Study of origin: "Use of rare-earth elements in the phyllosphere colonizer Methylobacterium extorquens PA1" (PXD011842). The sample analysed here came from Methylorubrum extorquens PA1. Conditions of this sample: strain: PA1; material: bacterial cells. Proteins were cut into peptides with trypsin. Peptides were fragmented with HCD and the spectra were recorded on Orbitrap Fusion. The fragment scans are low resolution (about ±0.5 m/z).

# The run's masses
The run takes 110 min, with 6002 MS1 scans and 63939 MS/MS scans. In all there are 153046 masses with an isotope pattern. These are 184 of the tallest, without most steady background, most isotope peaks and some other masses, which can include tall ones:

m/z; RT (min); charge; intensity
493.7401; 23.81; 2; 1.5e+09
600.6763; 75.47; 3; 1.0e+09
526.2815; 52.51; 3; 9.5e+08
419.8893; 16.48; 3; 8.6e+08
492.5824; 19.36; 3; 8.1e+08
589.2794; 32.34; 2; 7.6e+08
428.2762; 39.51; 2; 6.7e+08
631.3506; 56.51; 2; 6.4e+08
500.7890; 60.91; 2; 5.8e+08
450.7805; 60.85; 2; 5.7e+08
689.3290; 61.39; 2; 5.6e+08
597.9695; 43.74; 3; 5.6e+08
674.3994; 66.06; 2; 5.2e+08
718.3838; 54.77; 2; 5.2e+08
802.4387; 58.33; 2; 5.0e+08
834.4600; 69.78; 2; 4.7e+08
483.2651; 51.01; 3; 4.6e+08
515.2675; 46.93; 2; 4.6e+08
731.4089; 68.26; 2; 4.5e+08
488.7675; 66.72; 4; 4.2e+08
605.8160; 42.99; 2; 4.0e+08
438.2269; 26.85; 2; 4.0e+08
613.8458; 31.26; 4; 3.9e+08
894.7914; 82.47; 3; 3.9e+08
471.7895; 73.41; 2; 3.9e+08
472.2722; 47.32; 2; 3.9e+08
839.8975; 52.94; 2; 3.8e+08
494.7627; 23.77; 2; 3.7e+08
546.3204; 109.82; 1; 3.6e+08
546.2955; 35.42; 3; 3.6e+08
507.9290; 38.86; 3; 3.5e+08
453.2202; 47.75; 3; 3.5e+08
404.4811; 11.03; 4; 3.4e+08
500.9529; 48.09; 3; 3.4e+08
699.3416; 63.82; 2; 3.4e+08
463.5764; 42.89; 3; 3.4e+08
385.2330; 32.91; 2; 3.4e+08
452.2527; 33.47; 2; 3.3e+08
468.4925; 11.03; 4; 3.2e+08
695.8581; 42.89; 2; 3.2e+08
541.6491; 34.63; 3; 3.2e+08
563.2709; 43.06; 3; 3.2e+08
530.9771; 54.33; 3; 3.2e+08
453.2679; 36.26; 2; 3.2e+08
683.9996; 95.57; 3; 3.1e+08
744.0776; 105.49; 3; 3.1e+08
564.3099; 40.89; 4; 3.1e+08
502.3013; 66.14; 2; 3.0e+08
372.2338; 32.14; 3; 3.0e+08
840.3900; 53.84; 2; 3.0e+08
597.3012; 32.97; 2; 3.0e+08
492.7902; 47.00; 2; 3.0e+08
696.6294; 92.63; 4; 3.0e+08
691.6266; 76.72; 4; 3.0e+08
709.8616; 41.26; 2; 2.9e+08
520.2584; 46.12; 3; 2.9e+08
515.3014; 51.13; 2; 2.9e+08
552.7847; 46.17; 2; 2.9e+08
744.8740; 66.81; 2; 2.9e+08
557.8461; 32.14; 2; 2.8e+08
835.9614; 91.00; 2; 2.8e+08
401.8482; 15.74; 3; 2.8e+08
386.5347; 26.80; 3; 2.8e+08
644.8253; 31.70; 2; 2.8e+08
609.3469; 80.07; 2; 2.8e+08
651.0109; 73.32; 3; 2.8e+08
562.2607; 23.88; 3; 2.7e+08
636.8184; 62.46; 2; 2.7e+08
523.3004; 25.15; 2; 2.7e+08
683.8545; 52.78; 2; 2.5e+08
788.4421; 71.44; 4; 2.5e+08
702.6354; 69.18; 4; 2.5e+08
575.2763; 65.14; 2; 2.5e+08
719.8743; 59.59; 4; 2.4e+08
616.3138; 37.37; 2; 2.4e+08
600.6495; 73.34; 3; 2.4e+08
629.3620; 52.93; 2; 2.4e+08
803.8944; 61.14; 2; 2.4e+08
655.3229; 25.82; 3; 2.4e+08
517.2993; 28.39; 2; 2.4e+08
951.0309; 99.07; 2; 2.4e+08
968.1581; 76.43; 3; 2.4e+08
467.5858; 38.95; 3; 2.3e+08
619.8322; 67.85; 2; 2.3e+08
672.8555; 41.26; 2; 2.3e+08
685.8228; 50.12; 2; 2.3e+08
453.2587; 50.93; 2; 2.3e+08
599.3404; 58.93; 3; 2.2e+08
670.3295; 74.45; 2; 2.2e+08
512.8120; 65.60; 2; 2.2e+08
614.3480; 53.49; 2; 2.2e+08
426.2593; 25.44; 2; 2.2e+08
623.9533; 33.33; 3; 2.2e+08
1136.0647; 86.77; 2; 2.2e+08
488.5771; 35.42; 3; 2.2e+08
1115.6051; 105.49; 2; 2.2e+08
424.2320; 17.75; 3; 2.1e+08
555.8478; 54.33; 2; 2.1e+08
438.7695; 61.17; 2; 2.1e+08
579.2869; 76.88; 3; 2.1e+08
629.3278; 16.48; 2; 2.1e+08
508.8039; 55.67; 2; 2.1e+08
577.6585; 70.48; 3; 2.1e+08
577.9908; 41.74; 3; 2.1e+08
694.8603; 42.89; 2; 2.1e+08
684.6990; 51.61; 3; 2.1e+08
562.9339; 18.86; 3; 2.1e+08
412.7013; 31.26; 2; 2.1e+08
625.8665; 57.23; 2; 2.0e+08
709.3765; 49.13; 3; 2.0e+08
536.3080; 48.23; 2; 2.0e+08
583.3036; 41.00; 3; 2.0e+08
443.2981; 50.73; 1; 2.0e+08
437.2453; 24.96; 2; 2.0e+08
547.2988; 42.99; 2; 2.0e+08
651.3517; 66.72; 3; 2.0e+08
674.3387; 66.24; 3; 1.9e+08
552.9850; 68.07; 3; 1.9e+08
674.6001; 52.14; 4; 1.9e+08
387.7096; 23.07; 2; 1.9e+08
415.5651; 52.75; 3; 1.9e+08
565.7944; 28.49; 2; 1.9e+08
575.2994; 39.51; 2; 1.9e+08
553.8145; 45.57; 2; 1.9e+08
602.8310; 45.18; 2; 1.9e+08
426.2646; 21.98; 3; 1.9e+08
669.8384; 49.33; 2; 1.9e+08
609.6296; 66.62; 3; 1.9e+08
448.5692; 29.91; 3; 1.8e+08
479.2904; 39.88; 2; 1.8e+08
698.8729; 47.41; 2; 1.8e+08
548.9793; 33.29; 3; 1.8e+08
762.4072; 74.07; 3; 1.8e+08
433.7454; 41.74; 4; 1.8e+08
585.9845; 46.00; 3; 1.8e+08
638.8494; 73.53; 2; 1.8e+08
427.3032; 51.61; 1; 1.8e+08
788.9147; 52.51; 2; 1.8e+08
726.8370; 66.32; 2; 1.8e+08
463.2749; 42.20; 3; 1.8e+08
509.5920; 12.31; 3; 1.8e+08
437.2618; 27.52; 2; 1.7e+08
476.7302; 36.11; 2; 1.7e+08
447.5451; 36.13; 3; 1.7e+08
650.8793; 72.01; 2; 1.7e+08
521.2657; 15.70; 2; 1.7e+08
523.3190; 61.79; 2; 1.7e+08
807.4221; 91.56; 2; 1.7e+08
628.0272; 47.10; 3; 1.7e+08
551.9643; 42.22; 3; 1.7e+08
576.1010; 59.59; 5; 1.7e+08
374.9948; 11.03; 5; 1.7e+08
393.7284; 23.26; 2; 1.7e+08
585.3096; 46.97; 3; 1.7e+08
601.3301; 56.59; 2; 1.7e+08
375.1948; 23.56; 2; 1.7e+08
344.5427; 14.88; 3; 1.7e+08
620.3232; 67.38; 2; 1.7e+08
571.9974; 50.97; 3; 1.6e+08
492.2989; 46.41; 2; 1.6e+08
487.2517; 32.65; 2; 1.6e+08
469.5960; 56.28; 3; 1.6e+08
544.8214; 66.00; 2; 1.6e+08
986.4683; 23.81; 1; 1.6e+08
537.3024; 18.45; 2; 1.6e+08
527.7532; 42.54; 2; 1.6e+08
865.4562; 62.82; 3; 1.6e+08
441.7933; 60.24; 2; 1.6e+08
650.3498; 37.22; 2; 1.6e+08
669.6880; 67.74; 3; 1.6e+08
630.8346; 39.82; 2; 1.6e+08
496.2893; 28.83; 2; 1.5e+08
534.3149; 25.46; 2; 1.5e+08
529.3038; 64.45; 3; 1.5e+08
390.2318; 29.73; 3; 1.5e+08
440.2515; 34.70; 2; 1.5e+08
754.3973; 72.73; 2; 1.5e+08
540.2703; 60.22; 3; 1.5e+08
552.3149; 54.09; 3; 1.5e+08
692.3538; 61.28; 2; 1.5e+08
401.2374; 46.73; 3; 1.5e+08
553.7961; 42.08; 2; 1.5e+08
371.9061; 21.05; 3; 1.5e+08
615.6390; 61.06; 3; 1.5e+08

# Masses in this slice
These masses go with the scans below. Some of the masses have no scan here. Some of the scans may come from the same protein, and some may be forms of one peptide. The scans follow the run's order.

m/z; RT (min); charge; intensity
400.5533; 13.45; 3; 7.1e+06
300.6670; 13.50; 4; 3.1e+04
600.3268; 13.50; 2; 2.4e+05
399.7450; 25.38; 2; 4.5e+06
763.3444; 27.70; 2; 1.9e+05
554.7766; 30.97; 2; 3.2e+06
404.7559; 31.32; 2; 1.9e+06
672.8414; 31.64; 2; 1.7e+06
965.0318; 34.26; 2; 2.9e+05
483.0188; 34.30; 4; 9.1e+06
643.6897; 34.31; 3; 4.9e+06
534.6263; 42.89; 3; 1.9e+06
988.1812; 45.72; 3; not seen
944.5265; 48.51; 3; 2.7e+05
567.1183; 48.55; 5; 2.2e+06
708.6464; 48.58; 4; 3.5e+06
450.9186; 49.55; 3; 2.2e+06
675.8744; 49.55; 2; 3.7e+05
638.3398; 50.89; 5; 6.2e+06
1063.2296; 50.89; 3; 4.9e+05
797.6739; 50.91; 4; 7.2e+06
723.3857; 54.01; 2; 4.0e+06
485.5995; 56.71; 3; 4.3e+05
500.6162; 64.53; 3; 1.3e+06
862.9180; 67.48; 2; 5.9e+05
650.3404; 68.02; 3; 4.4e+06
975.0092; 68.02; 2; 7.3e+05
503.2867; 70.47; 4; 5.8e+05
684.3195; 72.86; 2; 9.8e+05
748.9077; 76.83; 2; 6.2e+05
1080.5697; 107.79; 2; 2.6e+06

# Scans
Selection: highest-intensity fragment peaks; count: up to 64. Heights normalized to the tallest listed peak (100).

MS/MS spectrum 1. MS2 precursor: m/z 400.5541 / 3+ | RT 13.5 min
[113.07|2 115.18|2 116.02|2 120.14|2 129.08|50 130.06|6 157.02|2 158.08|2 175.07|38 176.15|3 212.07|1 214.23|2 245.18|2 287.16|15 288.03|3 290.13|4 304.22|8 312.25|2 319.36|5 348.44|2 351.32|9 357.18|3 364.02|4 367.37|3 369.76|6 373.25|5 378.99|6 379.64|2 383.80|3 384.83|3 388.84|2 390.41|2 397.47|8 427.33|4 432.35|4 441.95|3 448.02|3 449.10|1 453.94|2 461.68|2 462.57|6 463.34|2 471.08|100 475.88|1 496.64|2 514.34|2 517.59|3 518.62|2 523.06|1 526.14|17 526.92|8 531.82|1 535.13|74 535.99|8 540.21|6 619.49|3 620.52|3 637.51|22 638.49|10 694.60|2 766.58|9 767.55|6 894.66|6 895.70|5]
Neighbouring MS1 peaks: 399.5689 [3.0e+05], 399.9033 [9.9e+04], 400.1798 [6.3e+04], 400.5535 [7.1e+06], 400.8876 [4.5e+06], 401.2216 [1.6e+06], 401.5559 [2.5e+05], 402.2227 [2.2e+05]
Interpretation: MKFRPLHDR
Estimated probability: 99%
Identified fragments: 175.07 y1; 290.13 y2; 427.33 y3; 540.21 y4; 637.51 y5; 319.36 y5++; 397.47 y6++; 471.08 y7++; 535.13 y8++; 351.32 y8-NH3+++ or y8-H2O+++; 526.14 y8-H2O++ or y8-NH3++; 638.49 y5 iso1

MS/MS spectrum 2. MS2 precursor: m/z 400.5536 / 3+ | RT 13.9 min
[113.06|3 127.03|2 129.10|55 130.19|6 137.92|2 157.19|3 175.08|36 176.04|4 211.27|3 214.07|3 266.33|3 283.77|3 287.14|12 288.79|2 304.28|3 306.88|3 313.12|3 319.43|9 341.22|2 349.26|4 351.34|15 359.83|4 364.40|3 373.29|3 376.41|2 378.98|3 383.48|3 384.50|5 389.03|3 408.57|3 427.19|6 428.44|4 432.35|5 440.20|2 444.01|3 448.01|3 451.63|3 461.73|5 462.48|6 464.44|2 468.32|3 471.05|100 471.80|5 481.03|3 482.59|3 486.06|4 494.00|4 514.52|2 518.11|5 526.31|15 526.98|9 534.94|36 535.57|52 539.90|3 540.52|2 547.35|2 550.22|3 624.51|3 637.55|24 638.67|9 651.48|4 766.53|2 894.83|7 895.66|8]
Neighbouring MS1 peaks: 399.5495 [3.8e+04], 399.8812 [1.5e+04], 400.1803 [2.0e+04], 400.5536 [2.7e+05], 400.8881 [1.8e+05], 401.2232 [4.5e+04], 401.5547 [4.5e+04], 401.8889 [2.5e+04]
Same precursor as scan 1 and at about the same time. Shared peaks include scan 1's y1, y3, y5, y5++, y7++ and y8++.
Interpretation: MKFRPLHDR
Estimated probability: 98%
Identified fragments: 175.08 y1; 427.19 y3; 637.55 y5; 319.43 y5++; 471.05 y7++; 534.94 y8++; 351.34 y8-NH3+++ or y8-H2O+++; 638.67 y5 iso1

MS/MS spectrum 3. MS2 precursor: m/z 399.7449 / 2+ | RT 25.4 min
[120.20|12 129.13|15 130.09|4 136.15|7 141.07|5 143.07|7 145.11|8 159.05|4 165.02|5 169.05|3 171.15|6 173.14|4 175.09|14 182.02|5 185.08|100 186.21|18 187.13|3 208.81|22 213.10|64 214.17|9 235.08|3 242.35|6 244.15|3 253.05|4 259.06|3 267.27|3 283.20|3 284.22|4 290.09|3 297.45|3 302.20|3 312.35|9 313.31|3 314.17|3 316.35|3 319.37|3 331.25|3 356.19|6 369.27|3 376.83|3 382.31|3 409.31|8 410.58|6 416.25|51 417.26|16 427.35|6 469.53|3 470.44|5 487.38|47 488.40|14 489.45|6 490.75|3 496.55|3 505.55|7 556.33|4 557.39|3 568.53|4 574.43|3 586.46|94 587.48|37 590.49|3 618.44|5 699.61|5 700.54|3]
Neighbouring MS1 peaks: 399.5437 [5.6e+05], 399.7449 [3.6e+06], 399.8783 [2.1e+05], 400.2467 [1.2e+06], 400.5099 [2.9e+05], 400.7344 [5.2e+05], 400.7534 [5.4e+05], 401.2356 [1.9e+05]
Interpretation: VLVAPGSR
Estimated probability: 99%
Identified fragments: 175.09 y1; 319.37 y3; 416.25 y4; 208.81 y4++; 487.38 y5; 586.46 y6; 699.61 y7; 213.10 b2; 312.35 b3; 302.20 y3-NH3; 185.08 a2; 284.22 a3; 417.26 y4 iso1; 488.40 y5 iso1; 587.48 y6 iso1; 700.54 y7 iso1

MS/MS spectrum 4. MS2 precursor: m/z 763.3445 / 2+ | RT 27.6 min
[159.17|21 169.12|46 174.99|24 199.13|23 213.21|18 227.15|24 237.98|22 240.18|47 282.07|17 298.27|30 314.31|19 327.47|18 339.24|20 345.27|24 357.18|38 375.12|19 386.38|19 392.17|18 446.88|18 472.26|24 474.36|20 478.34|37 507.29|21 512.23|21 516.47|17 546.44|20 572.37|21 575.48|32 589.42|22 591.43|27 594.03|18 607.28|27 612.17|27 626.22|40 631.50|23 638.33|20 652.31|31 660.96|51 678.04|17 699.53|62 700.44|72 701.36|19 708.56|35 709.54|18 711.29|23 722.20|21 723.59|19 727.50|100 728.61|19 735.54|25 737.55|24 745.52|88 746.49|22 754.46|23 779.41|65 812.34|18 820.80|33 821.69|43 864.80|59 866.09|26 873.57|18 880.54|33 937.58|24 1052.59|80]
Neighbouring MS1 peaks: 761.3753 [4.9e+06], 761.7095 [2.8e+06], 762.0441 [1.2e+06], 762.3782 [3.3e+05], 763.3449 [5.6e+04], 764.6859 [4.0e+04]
Interpretation: VSASEDGTATETMAR
Estimated probability: 99%
Identified fragments: 478.34 y4; 607.28 y5; 708.56 y6; 779.41 y7; 880.54 y8; 937.58 y9; 1052.59 y10; 591.43 y11++; 345.27 b4; 474.36 b5; 169.12 b2-H2O; 240.18 b3-H2O; 159.17 a2; 589.42 b6 or y5-H2O; 754.46 parent-H2O++; 709.54 y6 iso1

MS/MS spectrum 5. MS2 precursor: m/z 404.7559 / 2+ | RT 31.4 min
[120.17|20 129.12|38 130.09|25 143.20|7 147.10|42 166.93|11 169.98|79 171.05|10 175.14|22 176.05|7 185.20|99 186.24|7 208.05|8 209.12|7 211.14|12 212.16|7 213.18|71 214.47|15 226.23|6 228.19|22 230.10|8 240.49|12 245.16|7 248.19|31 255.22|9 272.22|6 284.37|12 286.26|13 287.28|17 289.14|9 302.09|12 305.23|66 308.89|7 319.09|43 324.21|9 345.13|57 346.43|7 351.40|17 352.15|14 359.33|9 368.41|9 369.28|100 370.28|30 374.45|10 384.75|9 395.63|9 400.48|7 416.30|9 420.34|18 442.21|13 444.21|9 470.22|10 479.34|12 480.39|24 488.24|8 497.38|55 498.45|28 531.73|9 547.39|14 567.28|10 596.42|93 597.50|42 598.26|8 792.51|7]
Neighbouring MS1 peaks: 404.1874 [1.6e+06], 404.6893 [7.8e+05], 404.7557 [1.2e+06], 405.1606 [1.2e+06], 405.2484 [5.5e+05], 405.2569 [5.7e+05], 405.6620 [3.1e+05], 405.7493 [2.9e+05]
Interpretation: VLVQPPR
Estimated probability: 99%
Identified fragments: 175.14 y1; 272.22 y2; 369.28 y3; 497.38 y4; 596.42 y5; 213.18 b2; 255.22 y2-NH3; 185.20 a2; 284.37 a3; 370.28 y3 iso1; 597.50 y5 iso1

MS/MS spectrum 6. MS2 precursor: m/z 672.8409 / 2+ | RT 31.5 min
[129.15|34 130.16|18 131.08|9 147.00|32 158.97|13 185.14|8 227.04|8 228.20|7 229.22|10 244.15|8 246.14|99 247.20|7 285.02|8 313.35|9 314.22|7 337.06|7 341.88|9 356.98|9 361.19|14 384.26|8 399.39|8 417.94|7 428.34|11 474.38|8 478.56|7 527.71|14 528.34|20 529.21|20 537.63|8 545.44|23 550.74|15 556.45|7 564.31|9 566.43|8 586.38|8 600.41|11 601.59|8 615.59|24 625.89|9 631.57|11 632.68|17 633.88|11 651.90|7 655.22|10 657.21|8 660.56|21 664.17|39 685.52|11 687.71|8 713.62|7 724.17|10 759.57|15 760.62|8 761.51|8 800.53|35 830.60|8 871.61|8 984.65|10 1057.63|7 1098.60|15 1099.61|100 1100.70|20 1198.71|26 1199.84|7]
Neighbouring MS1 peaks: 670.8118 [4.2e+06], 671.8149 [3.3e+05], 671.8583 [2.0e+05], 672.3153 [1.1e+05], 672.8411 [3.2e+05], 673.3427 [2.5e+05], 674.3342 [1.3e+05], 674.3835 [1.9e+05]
Interpretation: DEQGRVN[+0.9840]ALDVK
Estimated probability: 98%
Identified fragments: 147.00 y1; 246.14 y2; 361.19 y3; 474.38 y4; 545.44 y5; 660.56 y6; 759.57 y7; 615.59 y11++; 586.38 b5; 685.52 b6; 800.53 b7; 871.61 b8; 984.65 b9; 1099.61 b10; 1198.71 b11; 129.15 y1-H2O; 229.22 y2-NH3; 528.34 y5-NH3; 227.04 b2-H2O; 664.17 parent-H2O++; 760.62 y7 iso1; 1199.84 b11 iso1

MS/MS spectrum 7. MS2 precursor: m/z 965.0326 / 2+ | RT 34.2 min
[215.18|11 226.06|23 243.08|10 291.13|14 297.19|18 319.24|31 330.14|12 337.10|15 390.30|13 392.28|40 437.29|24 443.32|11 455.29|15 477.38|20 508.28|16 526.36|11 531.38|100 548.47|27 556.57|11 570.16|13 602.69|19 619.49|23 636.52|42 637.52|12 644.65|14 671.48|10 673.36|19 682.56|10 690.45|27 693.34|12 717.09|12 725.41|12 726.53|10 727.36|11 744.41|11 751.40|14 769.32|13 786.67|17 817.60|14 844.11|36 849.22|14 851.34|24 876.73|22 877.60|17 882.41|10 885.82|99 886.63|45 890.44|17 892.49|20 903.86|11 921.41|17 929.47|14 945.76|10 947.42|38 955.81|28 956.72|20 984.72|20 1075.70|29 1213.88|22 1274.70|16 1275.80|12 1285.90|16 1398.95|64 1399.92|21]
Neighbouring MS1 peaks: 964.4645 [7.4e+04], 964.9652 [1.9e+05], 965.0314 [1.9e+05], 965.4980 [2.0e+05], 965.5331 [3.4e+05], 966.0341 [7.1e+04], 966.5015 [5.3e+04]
Interpretation: IESEEKTKGGIIIPDTAK
Estimated probability: 99%
Identified fragments: 319.24 y3; 531.38 y5; 984.72 y10; 1213.88 y12; 844.11 y16++; 330.14 b3; 817.60 b7; 945.76 b8; 1285.90 b12; 1398.95 b13; 215.18 a2; 1399.92 b13 iso1

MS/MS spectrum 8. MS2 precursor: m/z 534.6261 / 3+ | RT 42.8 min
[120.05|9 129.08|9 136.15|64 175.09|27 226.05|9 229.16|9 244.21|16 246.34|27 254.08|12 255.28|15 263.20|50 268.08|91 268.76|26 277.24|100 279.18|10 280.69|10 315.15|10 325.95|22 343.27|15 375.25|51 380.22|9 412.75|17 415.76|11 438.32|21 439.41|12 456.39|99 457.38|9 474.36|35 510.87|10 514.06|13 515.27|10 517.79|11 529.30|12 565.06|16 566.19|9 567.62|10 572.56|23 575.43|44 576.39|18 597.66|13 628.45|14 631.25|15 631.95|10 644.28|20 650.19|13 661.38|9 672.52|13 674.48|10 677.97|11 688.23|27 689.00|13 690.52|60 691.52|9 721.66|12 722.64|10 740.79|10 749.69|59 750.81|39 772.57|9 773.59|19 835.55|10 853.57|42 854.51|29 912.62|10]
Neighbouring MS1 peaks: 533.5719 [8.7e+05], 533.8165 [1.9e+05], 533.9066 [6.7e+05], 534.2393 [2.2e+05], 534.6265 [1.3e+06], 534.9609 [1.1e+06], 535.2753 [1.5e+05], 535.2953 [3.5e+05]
Interpretation: RVVTPPVYDTVAER
Estimated probability: 99%
Identified fragments: 175.09 y1; 375.25 y3; 474.36 y4; 575.43 y5; 690.52 y6; 853.57 y7; 456.39 b4; 277.24 b5++; 325.95 b6++; 749.69 b7; 912.62 b8; 650.19 b12++; 438.32 b4-H2O; 565.06 b10++ or y10-H2O++; 136.15 imm(Y); 457.38 b4 iso1; 576.39 y5 iso1; 691.52 y6 iso1; 854.51 y7 iso1

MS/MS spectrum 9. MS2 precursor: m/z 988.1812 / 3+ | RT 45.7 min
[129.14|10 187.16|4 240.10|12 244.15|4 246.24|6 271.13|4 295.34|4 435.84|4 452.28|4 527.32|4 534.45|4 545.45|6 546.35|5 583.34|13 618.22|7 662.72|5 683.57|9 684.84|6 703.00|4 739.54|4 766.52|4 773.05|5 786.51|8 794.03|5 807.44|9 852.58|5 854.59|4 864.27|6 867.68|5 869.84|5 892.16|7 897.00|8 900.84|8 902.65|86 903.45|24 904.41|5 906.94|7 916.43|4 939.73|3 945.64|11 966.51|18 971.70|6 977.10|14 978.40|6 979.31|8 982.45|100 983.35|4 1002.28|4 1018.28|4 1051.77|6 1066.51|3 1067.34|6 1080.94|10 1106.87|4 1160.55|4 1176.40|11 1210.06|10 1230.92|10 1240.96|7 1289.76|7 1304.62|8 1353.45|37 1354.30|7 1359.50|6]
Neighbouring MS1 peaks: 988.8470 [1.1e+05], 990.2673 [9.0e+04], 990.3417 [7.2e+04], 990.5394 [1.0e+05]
Interpretation: EKPQEGEIVAVGPGARDEQGRVN[+0.9840]ALDVK
Estimated probability: 40%
Close rivals: EKPQEGEIVAVGPGARDEQ[+0.9840]GRVNALDVK (prob. 35%); something else (prob. 25%)
Localization is not certain.
Identified fragments (first sequence): 246.24 y2; 545.45 y5; 786.51 y14++; 892.16 y17++; 977.10 y19++; 1176.40 y23++; 1304.62 y25++; 1353.45 y26++; 902.65 y26+++; 945.64 y27+++; 867.68 b17++; 683.57 b20+++; 1210.06 b23++; 129.14 y1-H2O; 527.32 y5-H2O; 240.10 b2-H2O; 982.45 parent-H2O+++

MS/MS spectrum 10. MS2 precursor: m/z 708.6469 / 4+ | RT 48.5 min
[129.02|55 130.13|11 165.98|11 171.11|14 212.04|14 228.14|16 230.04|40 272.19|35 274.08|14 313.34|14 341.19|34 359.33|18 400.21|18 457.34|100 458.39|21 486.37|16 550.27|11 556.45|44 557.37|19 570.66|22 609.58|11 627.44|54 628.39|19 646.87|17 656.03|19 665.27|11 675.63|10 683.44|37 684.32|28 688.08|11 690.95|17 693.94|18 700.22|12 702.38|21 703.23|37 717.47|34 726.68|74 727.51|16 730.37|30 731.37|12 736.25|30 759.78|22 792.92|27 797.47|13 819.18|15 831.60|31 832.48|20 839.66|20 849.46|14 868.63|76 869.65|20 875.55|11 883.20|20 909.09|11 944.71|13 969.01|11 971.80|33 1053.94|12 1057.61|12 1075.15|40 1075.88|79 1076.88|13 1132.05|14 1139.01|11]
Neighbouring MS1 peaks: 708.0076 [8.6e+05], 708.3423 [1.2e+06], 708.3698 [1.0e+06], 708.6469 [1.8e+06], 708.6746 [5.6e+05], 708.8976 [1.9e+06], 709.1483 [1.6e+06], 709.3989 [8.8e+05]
Interpretation: TKGGIIIPDTAKEKPQEGEIVAVGPGAR
Estimated probability: 99%
Identified fragments: 400.21 y4; 556.45 y6; 627.44 y7; 726.68 y8; 819.18 y16++; 883.20 y17++; 969.01 y19++; 1075.15 y21++; 717.47 y21+++; 1132.05 y22++; 849.46 y25+++; 868.63 y26+++; 230.04 b2; 683.44 b7; 1053.94 b20++; 1139.01 b22++; 759.78 b22+++; 228.14 y2-H2O; 457.34 y5 or b5; 792.92 b23+++ or y23+++; 839.66 y9 or b16++; 557.37 y6 iso1; 628.39 y7 iso1; 727.51 y8 iso1

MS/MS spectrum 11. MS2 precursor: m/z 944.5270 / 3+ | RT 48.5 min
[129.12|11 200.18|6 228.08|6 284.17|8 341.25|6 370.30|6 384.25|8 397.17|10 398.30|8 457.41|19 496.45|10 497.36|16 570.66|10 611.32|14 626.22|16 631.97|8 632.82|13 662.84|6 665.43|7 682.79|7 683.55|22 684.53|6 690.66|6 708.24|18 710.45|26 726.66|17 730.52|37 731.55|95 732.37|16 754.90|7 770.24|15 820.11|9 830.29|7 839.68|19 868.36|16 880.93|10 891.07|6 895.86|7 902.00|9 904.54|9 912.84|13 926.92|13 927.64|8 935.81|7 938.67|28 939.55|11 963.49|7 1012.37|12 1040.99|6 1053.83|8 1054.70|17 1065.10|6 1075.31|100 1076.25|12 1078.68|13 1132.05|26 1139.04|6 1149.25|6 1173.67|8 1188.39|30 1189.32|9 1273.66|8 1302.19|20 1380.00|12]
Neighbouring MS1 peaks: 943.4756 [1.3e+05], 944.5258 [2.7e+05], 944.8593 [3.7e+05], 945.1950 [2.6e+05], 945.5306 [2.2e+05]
The same neutral mass as scan 10, at another charge and at about the same time. The peaks in common include scan 10's b7, b20++, b22++, y8, y21++, y22++ and y26+++.
Interpretation: TKGGIIIPDTAKEKPQEGEIVAVGPGAR
Estimated probability: 90%
Identified fragments: 726.66 y8; 839.68 y9; 1380.00 y14; 690.66 y14++; 1075.31 y21++; 1132.05 y22++; 830.29 y24+++; 1273.66 y25++; 1302.19 y26++; 868.36 y26+++; 683.55 b7; 1053.83 b20++; 1139.04 b22++; 457.41 y5 or b5; 1188.39 y23++ or b23++; 938.67 parent-H2O+++; 684.53 b7 iso1

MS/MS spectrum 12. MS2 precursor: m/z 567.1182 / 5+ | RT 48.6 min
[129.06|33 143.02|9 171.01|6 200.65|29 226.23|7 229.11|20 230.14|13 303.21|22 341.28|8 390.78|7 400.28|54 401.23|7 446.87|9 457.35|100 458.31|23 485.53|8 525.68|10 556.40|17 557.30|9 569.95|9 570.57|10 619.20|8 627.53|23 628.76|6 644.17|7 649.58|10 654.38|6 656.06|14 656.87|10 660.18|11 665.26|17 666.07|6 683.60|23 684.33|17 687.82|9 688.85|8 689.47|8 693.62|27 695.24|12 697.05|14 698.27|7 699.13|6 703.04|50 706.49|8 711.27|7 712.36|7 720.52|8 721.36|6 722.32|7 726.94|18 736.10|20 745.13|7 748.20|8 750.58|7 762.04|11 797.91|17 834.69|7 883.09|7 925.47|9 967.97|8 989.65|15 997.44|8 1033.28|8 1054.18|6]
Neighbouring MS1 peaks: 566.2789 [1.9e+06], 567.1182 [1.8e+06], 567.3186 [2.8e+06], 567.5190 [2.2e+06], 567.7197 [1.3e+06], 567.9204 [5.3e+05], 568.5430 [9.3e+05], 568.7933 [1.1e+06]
Same neutral mass as scan 10, at another charge and at about the same time. The peaks in common include scan 10's b7, y4, y6, y7 and y17++.
Interpretation: TKGGIIIPDTAKEKPQEGEIVAVGPGAR
Estimated probability: 90%
Identified fragments: 303.21 y3; 400.28 y4; 200.65 y4++; 556.40 y6; 627.53 y7; 883.09 y17++; 570.57 b6; 683.60 b7; 390.78 b8++; 726.94 b14++; 997.44 b19++; 665.26 b19+++; 703.04 b20+++; 736.10 b21+++; 457.35 y5 or b5; 401.23 y4 iso1

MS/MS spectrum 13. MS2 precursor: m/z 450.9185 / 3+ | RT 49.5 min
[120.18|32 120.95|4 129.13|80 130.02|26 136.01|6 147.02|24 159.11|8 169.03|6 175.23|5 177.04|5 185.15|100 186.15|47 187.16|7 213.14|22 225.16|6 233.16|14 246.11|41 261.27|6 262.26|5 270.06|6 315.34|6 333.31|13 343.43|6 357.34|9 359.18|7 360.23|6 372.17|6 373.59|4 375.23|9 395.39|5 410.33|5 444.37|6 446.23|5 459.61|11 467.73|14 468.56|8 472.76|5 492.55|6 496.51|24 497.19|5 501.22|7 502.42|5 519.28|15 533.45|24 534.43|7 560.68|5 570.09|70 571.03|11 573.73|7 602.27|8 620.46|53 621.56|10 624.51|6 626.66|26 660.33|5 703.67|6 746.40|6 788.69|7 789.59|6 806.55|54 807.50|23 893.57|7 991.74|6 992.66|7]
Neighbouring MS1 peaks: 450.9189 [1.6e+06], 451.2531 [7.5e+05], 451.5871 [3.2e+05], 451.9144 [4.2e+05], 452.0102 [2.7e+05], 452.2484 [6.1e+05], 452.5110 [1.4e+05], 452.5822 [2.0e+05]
Interpretation: VLFGKWSGTEVK
Estimated probability: 99%
Identified fragments: 147.02 y1; 246.11 y2; 375.23 y3; 533.45 y5; 620.46 y6; 806.55 y7; 467.73 y8++; 496.51 y9++; 570.09 y10++; 626.66 y11++; 213.14 b2; 129.13 y1-H2O; 185.15 a2; 357.34 b6-H2O++ or y3-H2O; 120.18 imm(F); 159.11 imm(W); 534.43 y5 iso1; 621.56 y6 iso1; 807.50 y7 iso1

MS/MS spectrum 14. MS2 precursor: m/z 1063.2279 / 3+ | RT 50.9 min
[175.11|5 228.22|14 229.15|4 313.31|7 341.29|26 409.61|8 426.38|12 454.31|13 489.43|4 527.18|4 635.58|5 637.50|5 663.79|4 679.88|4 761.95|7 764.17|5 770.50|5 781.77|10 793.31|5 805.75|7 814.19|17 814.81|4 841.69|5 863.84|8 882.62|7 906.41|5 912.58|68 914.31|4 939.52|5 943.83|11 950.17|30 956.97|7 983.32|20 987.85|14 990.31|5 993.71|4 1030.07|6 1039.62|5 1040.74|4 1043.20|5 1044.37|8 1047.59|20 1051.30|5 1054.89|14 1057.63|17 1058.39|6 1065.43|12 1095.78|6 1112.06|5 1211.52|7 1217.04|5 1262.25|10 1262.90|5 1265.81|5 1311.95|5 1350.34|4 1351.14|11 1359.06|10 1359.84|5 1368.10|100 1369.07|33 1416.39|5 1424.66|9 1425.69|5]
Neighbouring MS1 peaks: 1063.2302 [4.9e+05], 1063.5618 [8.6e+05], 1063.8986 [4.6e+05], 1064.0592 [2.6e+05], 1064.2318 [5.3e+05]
Interpretation: GGIIIPDTAKEKPQEGEIVAVGPGARDEQGR
Estimated probability: 90%
Identified fragments: 175.11 y1; 489.43 y4; 983.32 y19++; 1368.10 y26++; 912.58 y26+++; 950.17 y27+++; 987.85 y28+++; 228.22 b3; 341.29 b4; 454.31 b5; 1095.78 b11; 882.62 b17++; 1350.34 b27++; 943.83 b28+++; 1065.43 b21-NH3++; 426.38 a5; 1359.06 y26-H2O++ or y26-NH3++; 1424.66 y14 or y27++; 1057.63 parent-H2O+++

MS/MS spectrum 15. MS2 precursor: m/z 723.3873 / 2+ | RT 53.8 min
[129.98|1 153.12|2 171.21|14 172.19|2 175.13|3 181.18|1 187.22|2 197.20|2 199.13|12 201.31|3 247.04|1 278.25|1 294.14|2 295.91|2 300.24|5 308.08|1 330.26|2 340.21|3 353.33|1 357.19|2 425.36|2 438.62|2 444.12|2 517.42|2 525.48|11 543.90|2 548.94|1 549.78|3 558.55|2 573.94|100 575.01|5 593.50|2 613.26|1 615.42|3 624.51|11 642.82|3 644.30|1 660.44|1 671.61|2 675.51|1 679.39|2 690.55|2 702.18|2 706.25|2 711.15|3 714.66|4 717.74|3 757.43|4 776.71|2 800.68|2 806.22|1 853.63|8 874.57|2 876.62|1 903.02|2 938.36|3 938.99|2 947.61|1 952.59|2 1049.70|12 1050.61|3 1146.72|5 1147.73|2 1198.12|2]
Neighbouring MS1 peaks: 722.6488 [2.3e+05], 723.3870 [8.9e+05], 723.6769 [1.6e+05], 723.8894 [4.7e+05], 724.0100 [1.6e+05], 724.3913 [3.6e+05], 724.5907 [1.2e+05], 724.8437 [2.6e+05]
Against scan 8, this peptide measures about 156.10 Da lighter. Shared peaks include scan 8's y1. Moved by the same mass: that scan's b4 to 300.24 (b3 here), b7 to 593.50 (b6 here).
Interpretation: VVTPPVYDTVAER
Estimated probability: 99%
Identified fragments: 175.13 y1; 952.59 y8; 1049.70 y9; 525.48 y9++; 1146.72 y10; 573.94 y10++; 624.51 y11++; 199.13 b2; 300.24 b3; 593.50 b6; 615.42 y11-H2O++; 171.21 a2; 853.63 y7 or b8-H2O; 714.66 parent-H2O++; 1050.61 y9 iso1; 1147.73 y10 iso1

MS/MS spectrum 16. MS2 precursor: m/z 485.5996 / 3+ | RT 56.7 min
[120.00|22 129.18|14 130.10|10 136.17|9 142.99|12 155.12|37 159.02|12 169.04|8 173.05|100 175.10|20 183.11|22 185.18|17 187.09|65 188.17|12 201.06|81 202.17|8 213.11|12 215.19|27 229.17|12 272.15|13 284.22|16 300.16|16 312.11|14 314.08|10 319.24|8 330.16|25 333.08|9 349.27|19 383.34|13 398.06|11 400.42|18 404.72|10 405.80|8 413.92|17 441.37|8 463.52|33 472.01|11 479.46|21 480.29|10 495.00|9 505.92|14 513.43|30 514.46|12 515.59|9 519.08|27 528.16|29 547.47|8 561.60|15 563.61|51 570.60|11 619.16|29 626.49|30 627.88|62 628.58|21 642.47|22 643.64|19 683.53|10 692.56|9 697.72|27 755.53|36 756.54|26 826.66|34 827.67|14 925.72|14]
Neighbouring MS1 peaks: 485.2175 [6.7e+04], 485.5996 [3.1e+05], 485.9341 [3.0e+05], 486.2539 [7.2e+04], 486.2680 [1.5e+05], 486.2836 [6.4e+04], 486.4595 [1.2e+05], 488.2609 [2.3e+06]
Interpretation: AEEAEVEALLKRP
Estimated probability: 99%
Identified fragments: 272.15 y2; 400.42 y3; 513.43 y4; 626.49 y5; 697.72 y6; 349.27 y6++; 826.66 y7; 413.92 y7++; 925.72 y8; 463.52 y8++; 563.61 y10++; 627.88 y11++; 692.56 y12++; 201.06 b2; 330.16 b3; 472.01 b9++; 183.11 b2-H2O; 312.11 b3-H2O; 173.05 a2; 528.16 y9++ or b10++; 514.46 y4 iso1; 827.67 y7 iso1

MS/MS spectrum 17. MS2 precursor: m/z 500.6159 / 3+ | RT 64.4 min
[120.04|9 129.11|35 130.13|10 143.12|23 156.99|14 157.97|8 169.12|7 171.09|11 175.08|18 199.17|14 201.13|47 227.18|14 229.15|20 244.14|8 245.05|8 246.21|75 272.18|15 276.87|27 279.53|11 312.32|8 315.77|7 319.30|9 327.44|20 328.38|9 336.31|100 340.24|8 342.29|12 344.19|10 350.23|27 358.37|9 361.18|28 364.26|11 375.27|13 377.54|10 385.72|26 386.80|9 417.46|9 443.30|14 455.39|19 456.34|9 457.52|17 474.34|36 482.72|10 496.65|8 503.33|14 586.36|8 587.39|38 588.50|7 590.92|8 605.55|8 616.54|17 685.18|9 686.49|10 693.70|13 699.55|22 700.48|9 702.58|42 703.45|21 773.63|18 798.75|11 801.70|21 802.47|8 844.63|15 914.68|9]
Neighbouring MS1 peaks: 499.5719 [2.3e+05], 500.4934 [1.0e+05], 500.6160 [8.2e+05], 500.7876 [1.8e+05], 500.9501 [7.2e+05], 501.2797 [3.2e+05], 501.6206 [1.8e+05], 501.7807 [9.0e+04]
Interpretation: LGRQPFVDLIDAR
Estimated probability: 99%
Identified fragments: 175.08 y1; 246.21 y2; 361.18 y3; 474.34 y4; 702.58 y6; 801.70 y7; 171.09 b2; 327.44 b3; 455.39 b4; 276.87 b5++; 699.55 b6; 350.23 b6++; 457.52 b8++; 143.12 a2; 587.39 y5 or y10++; 120.04 imm(F); 700.48 b6 iso1; 703.45 y6 iso1

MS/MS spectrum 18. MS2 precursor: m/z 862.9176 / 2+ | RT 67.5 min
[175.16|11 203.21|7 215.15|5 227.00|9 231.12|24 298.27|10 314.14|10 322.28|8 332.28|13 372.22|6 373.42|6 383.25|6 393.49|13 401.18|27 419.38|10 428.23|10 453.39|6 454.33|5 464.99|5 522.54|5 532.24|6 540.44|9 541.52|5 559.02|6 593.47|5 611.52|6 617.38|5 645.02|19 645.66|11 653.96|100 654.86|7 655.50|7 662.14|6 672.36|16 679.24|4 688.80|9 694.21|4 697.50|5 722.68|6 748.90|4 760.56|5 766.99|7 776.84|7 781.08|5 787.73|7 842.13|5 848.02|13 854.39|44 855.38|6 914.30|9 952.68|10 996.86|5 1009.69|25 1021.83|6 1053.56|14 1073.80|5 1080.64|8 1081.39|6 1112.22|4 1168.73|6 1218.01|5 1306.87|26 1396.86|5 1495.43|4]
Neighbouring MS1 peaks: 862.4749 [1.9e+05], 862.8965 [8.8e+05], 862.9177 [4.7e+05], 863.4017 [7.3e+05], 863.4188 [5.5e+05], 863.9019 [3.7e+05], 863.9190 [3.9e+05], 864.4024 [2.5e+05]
Interpretation: TETSPEAGNGGLAFAFR
Estimated probability: 99%
Identified fragments: 175.16 y1; 322.28 y2; 393.49 y3; 540.44 y4; 611.52 y5; 952.68 y9; 1009.69 y10; 1080.64 y11; 1306.87 y13; 653.96 y13++; 697.50 y14++; 231.12 b2; 332.28 b3; 419.38 b4; 522.54 y4-H2O; 593.47 y5-H2O; 314.14 b3-H2O; 401.18 b4-H2O; 1168.73 b13-NH3; 203.21 a2; 617.38 a6; 854.39 parent-H2O++

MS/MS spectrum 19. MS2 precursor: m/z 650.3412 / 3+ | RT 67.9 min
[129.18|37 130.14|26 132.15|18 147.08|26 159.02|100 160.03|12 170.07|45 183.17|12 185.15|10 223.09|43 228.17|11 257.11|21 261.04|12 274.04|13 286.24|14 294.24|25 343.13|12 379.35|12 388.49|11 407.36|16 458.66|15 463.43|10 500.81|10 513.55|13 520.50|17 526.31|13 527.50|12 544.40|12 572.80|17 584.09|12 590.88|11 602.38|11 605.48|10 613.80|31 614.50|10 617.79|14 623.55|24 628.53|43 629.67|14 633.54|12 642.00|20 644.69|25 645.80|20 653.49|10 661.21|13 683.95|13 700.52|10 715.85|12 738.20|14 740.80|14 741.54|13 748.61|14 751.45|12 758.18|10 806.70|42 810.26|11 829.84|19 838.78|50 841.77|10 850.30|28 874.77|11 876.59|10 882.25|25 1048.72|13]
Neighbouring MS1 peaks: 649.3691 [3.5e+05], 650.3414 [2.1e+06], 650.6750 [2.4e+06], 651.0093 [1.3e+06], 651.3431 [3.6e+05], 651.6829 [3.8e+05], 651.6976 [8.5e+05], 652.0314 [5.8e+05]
Interpretation: WSGTEVKIDGQDLLIM[+15.9949]K
Estimated probability: 99%
Identified fragments: 147.08 y1; 294.24 y2; 407.36 y3; 520.50 y4; 633.54 y5; 748.61 y6; 876.59 y7; 1048.72 y9; 810.26 y14++; 838.78 y15++; 882.25 y16++; 274.04 b2; 129.18 y1-H2O; 644.69 parent-H2O+++; 159.02 imm(W)

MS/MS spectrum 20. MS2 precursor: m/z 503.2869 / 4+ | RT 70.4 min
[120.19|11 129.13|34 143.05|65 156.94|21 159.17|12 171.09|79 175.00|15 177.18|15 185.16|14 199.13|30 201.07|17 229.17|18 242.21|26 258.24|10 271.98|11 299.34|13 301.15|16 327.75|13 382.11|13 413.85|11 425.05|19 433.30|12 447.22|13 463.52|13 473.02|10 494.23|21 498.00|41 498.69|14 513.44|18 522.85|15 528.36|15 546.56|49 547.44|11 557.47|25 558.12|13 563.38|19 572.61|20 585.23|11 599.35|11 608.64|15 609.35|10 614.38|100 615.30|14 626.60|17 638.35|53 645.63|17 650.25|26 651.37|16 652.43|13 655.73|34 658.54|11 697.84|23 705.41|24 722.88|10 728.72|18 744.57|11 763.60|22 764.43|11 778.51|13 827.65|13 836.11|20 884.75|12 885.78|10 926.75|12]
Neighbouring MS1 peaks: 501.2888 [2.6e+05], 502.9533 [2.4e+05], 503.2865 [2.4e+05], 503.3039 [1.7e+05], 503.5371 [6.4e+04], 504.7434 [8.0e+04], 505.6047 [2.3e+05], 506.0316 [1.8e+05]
Against scan 16, the neutral mass is about 555.34 Da heavier. Shared peaks include that scan's y4, y5, y8++ and y10++.
Interpretation: VAGLSKAEEAEVEALLKRP
Estimated probability: 99%
Identified fragments: 513.44 y4; 626.60 y5; 463.52 y8++; 563.38 y10++; 614.38 y17+++; 171.09 b2; 143.05 a2; 609.35 b7-H2O or y5-NH3

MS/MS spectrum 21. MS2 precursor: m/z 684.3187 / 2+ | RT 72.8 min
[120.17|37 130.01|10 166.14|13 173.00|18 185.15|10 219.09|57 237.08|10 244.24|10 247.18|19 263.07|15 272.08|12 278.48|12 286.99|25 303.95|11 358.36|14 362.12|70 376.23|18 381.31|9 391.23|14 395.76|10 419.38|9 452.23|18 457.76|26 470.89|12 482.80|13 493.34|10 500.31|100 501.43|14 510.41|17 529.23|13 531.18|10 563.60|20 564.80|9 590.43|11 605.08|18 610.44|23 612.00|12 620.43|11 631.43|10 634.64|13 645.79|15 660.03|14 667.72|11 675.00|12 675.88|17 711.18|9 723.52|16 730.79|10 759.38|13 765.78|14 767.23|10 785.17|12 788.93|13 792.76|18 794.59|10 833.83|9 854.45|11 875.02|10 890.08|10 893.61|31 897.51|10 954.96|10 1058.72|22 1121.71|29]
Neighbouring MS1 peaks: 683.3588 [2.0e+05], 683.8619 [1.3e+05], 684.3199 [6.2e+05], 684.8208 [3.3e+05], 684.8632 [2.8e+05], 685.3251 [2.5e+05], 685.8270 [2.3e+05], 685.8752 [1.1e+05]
Interpretation: VFDLYDDPMPR
Estimated probability: 99%
Identified fragments: 272.08 y2; 500.31 y4; 893.61 y7; 1121.71 y9; 247.18 b2; 362.12 b3; 620.43 b5-H2O; 219.09 a2; 120.17 imm(F); 501.43 y4 iso1

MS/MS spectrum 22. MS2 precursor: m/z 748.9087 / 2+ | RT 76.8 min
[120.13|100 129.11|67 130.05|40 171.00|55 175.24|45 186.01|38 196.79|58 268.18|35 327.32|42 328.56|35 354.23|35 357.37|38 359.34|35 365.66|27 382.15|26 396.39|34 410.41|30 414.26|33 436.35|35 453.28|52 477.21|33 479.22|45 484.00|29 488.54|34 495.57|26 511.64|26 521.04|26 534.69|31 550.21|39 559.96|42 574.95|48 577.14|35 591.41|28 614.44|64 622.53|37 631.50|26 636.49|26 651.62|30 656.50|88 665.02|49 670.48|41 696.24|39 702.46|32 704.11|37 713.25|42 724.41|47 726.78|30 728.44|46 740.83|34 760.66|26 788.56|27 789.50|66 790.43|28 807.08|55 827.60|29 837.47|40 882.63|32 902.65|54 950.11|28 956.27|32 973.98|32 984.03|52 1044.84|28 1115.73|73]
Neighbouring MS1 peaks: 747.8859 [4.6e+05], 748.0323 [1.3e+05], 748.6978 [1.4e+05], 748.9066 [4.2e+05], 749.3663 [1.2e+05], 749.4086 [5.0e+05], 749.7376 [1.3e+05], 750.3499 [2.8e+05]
Interpretation: ANPVAAALDDAIVTR
Estimated probability: 99%
Identified fragments: 175.24 y1; 488.54 y4; 789.50 y7; 902.65 y8; 1044.84 y10; 1115.73 y11; 382.15 b4; 453.28 b5; 436.35 b5-NH3; 656.50 y13++ or y6-H2O; 790.43 y7 iso1

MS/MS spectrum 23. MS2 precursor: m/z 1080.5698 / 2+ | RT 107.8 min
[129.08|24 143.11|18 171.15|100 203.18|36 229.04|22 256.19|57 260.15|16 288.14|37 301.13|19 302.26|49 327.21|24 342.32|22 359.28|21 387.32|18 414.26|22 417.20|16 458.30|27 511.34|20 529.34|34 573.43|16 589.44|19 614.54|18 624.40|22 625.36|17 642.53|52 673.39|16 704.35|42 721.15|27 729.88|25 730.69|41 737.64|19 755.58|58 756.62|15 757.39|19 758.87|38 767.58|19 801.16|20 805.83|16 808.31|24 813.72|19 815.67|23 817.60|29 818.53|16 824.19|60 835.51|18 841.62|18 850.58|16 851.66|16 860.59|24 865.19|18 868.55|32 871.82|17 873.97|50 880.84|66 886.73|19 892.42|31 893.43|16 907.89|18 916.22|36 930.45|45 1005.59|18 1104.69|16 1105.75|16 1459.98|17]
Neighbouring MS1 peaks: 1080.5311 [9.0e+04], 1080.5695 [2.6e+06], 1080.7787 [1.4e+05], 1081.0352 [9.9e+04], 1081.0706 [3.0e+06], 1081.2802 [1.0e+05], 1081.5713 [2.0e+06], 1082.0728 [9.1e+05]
Interpretation: IDGQDLLIMKESDIMGVVAL
Estimated probability: 99%
Identified fragments: 203.18 y2; 302.26 y3; 458.30 y5; 589.44 y6; 817.60 y8; 873.97 y16++; 229.04 b2; 414.26 b4; 529.34 b5; 642.53 b6; 755.58 b7; 868.55 b8; 880.84 b16++; 511.34 b5-H2O; 624.40 b6-H2O; 737.64 b7-H2O; 850.58 b8-H2O; 851.66 b8-NH3; 614.54 a6; 756.62 b7 iso1; 818.53 y8 iso1

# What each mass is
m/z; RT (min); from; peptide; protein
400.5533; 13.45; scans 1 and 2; MKFRPLHDR; groS
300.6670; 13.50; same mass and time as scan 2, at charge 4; MKFRPLHDR; groS
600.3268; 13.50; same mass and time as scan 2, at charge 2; MKFRPLHDR; groS
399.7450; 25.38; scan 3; VLVAPGSR; Uncharacterized protein (A0AAX3WBV0)
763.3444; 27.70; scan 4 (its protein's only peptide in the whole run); VSASEDGTATETMAR; NADH:flavin oxidoreductase (A0AAX3WKS4) (rests on one peptide)
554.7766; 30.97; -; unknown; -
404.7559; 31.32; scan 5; VLVQPPR; Uncharacterized protein (A0AAX3WBV0)
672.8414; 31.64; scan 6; DEQGRVN[+0.9840]ALDVK; groS
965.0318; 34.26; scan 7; IESEEKTKGGIIIPDTAK; groS
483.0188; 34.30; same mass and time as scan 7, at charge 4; IESEEKTKGGIIIPDTAK; groS
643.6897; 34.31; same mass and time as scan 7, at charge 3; IESEEKTKGGIIIPDTAK; groS
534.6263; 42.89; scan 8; RVVTPPVYDTVAER; Uncharacterized protein (A0AAX3WBV0)
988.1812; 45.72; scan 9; EKPQEGEIVAVGPGARDEQGRVN[+0.9840]ALDVK (only a guess); groS, if the peptide is right
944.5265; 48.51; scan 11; TKGGIIIPDTAKEKPQEGEIVAVGPGAR; groS
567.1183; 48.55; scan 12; TKGGIIIPDTAKEKPQEGEIVAVGPGAR; groS
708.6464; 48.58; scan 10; TKGGIIIPDTAKEKPQEGEIVAVGPGAR; groS
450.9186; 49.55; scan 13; VLFGKWSGTEVK; groS
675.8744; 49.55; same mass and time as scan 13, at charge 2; VLFGKWSGTEVK; groS
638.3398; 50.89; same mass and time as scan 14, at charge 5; GGIIIPDTAKEKPQEGEIVAVGPGARDEQGR; groS
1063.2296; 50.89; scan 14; GGIIIPDTAKEKPQEGEIVAVGPGARDEQGR; groS
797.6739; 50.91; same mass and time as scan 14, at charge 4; GGIIIPDTAKEKPQEGEIVAVGPGARDEQGR; groS
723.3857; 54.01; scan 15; VVTPPVYDTVAER; Uncharacterized protein (A0AAX3WBV0)
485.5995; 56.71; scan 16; AEEAEVEALLKRP; cycL
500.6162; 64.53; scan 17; LGRQPFVDLIDAR; Phytoene/squalene synthase family protein (A0A1S1P769)
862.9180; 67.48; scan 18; TETSPEAGNGGLAFAFR; Phytoene/squalene synthase family protein (A0A1S1P769)
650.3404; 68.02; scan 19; WSGTEVKIDGQDLLIM[+15.9949]K; groS
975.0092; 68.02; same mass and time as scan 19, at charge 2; WSGTEVKIDGQDLLIM[+15.9949]K; groS
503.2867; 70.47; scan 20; VAGLSKAEEAEVEALLKRP; cycL
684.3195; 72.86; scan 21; VFDLYDDPMPR; Phytoene/squalene synthase family protein (A0A1S1P769)
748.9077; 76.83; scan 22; ANPVAAALDDAIVTR; Phytoene/squalene synthase family protein (A0A1S1P769)
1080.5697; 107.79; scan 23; IDGQDLLIMKESDIMGVVAL; groS

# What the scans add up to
- Scans 1, 2, 6, 7, 10, 11, 12, 13, 14, 19 and 23: 8 peptides of Co-chaperonin GroES (groS, A0A2N9AI53, Methylorubrum extorquens). These scans cover residues 22-30, 36-81 and 86-117 of its 117 residues. Scan 9 may belong here too.
- Scans 3, 5, 8 and 15: 4 peptides of Uncharacterized protein (KEC54_21875, A0AAX3WBV0, Methylorubrum extorquens). These scans cover residues 42-62 and 79-86 of its 199 residues.
- Scans 16 and 20: 2 peptides of Cytochrome c-type biogenesis protein (cycL, A0A1S1P300, Methylorubrum extorquens). These scans cover residues 135-153 of its 153 residues.
- Scans 17, 18, 21 and 22: 4 peptides of Phytoene/squalene synthase family protein (BK022_05410, A0A1S1P769, Methylorubrum extorquens). These scans cover residues 8-24, 96-110 and 112-135 of its 298 residues.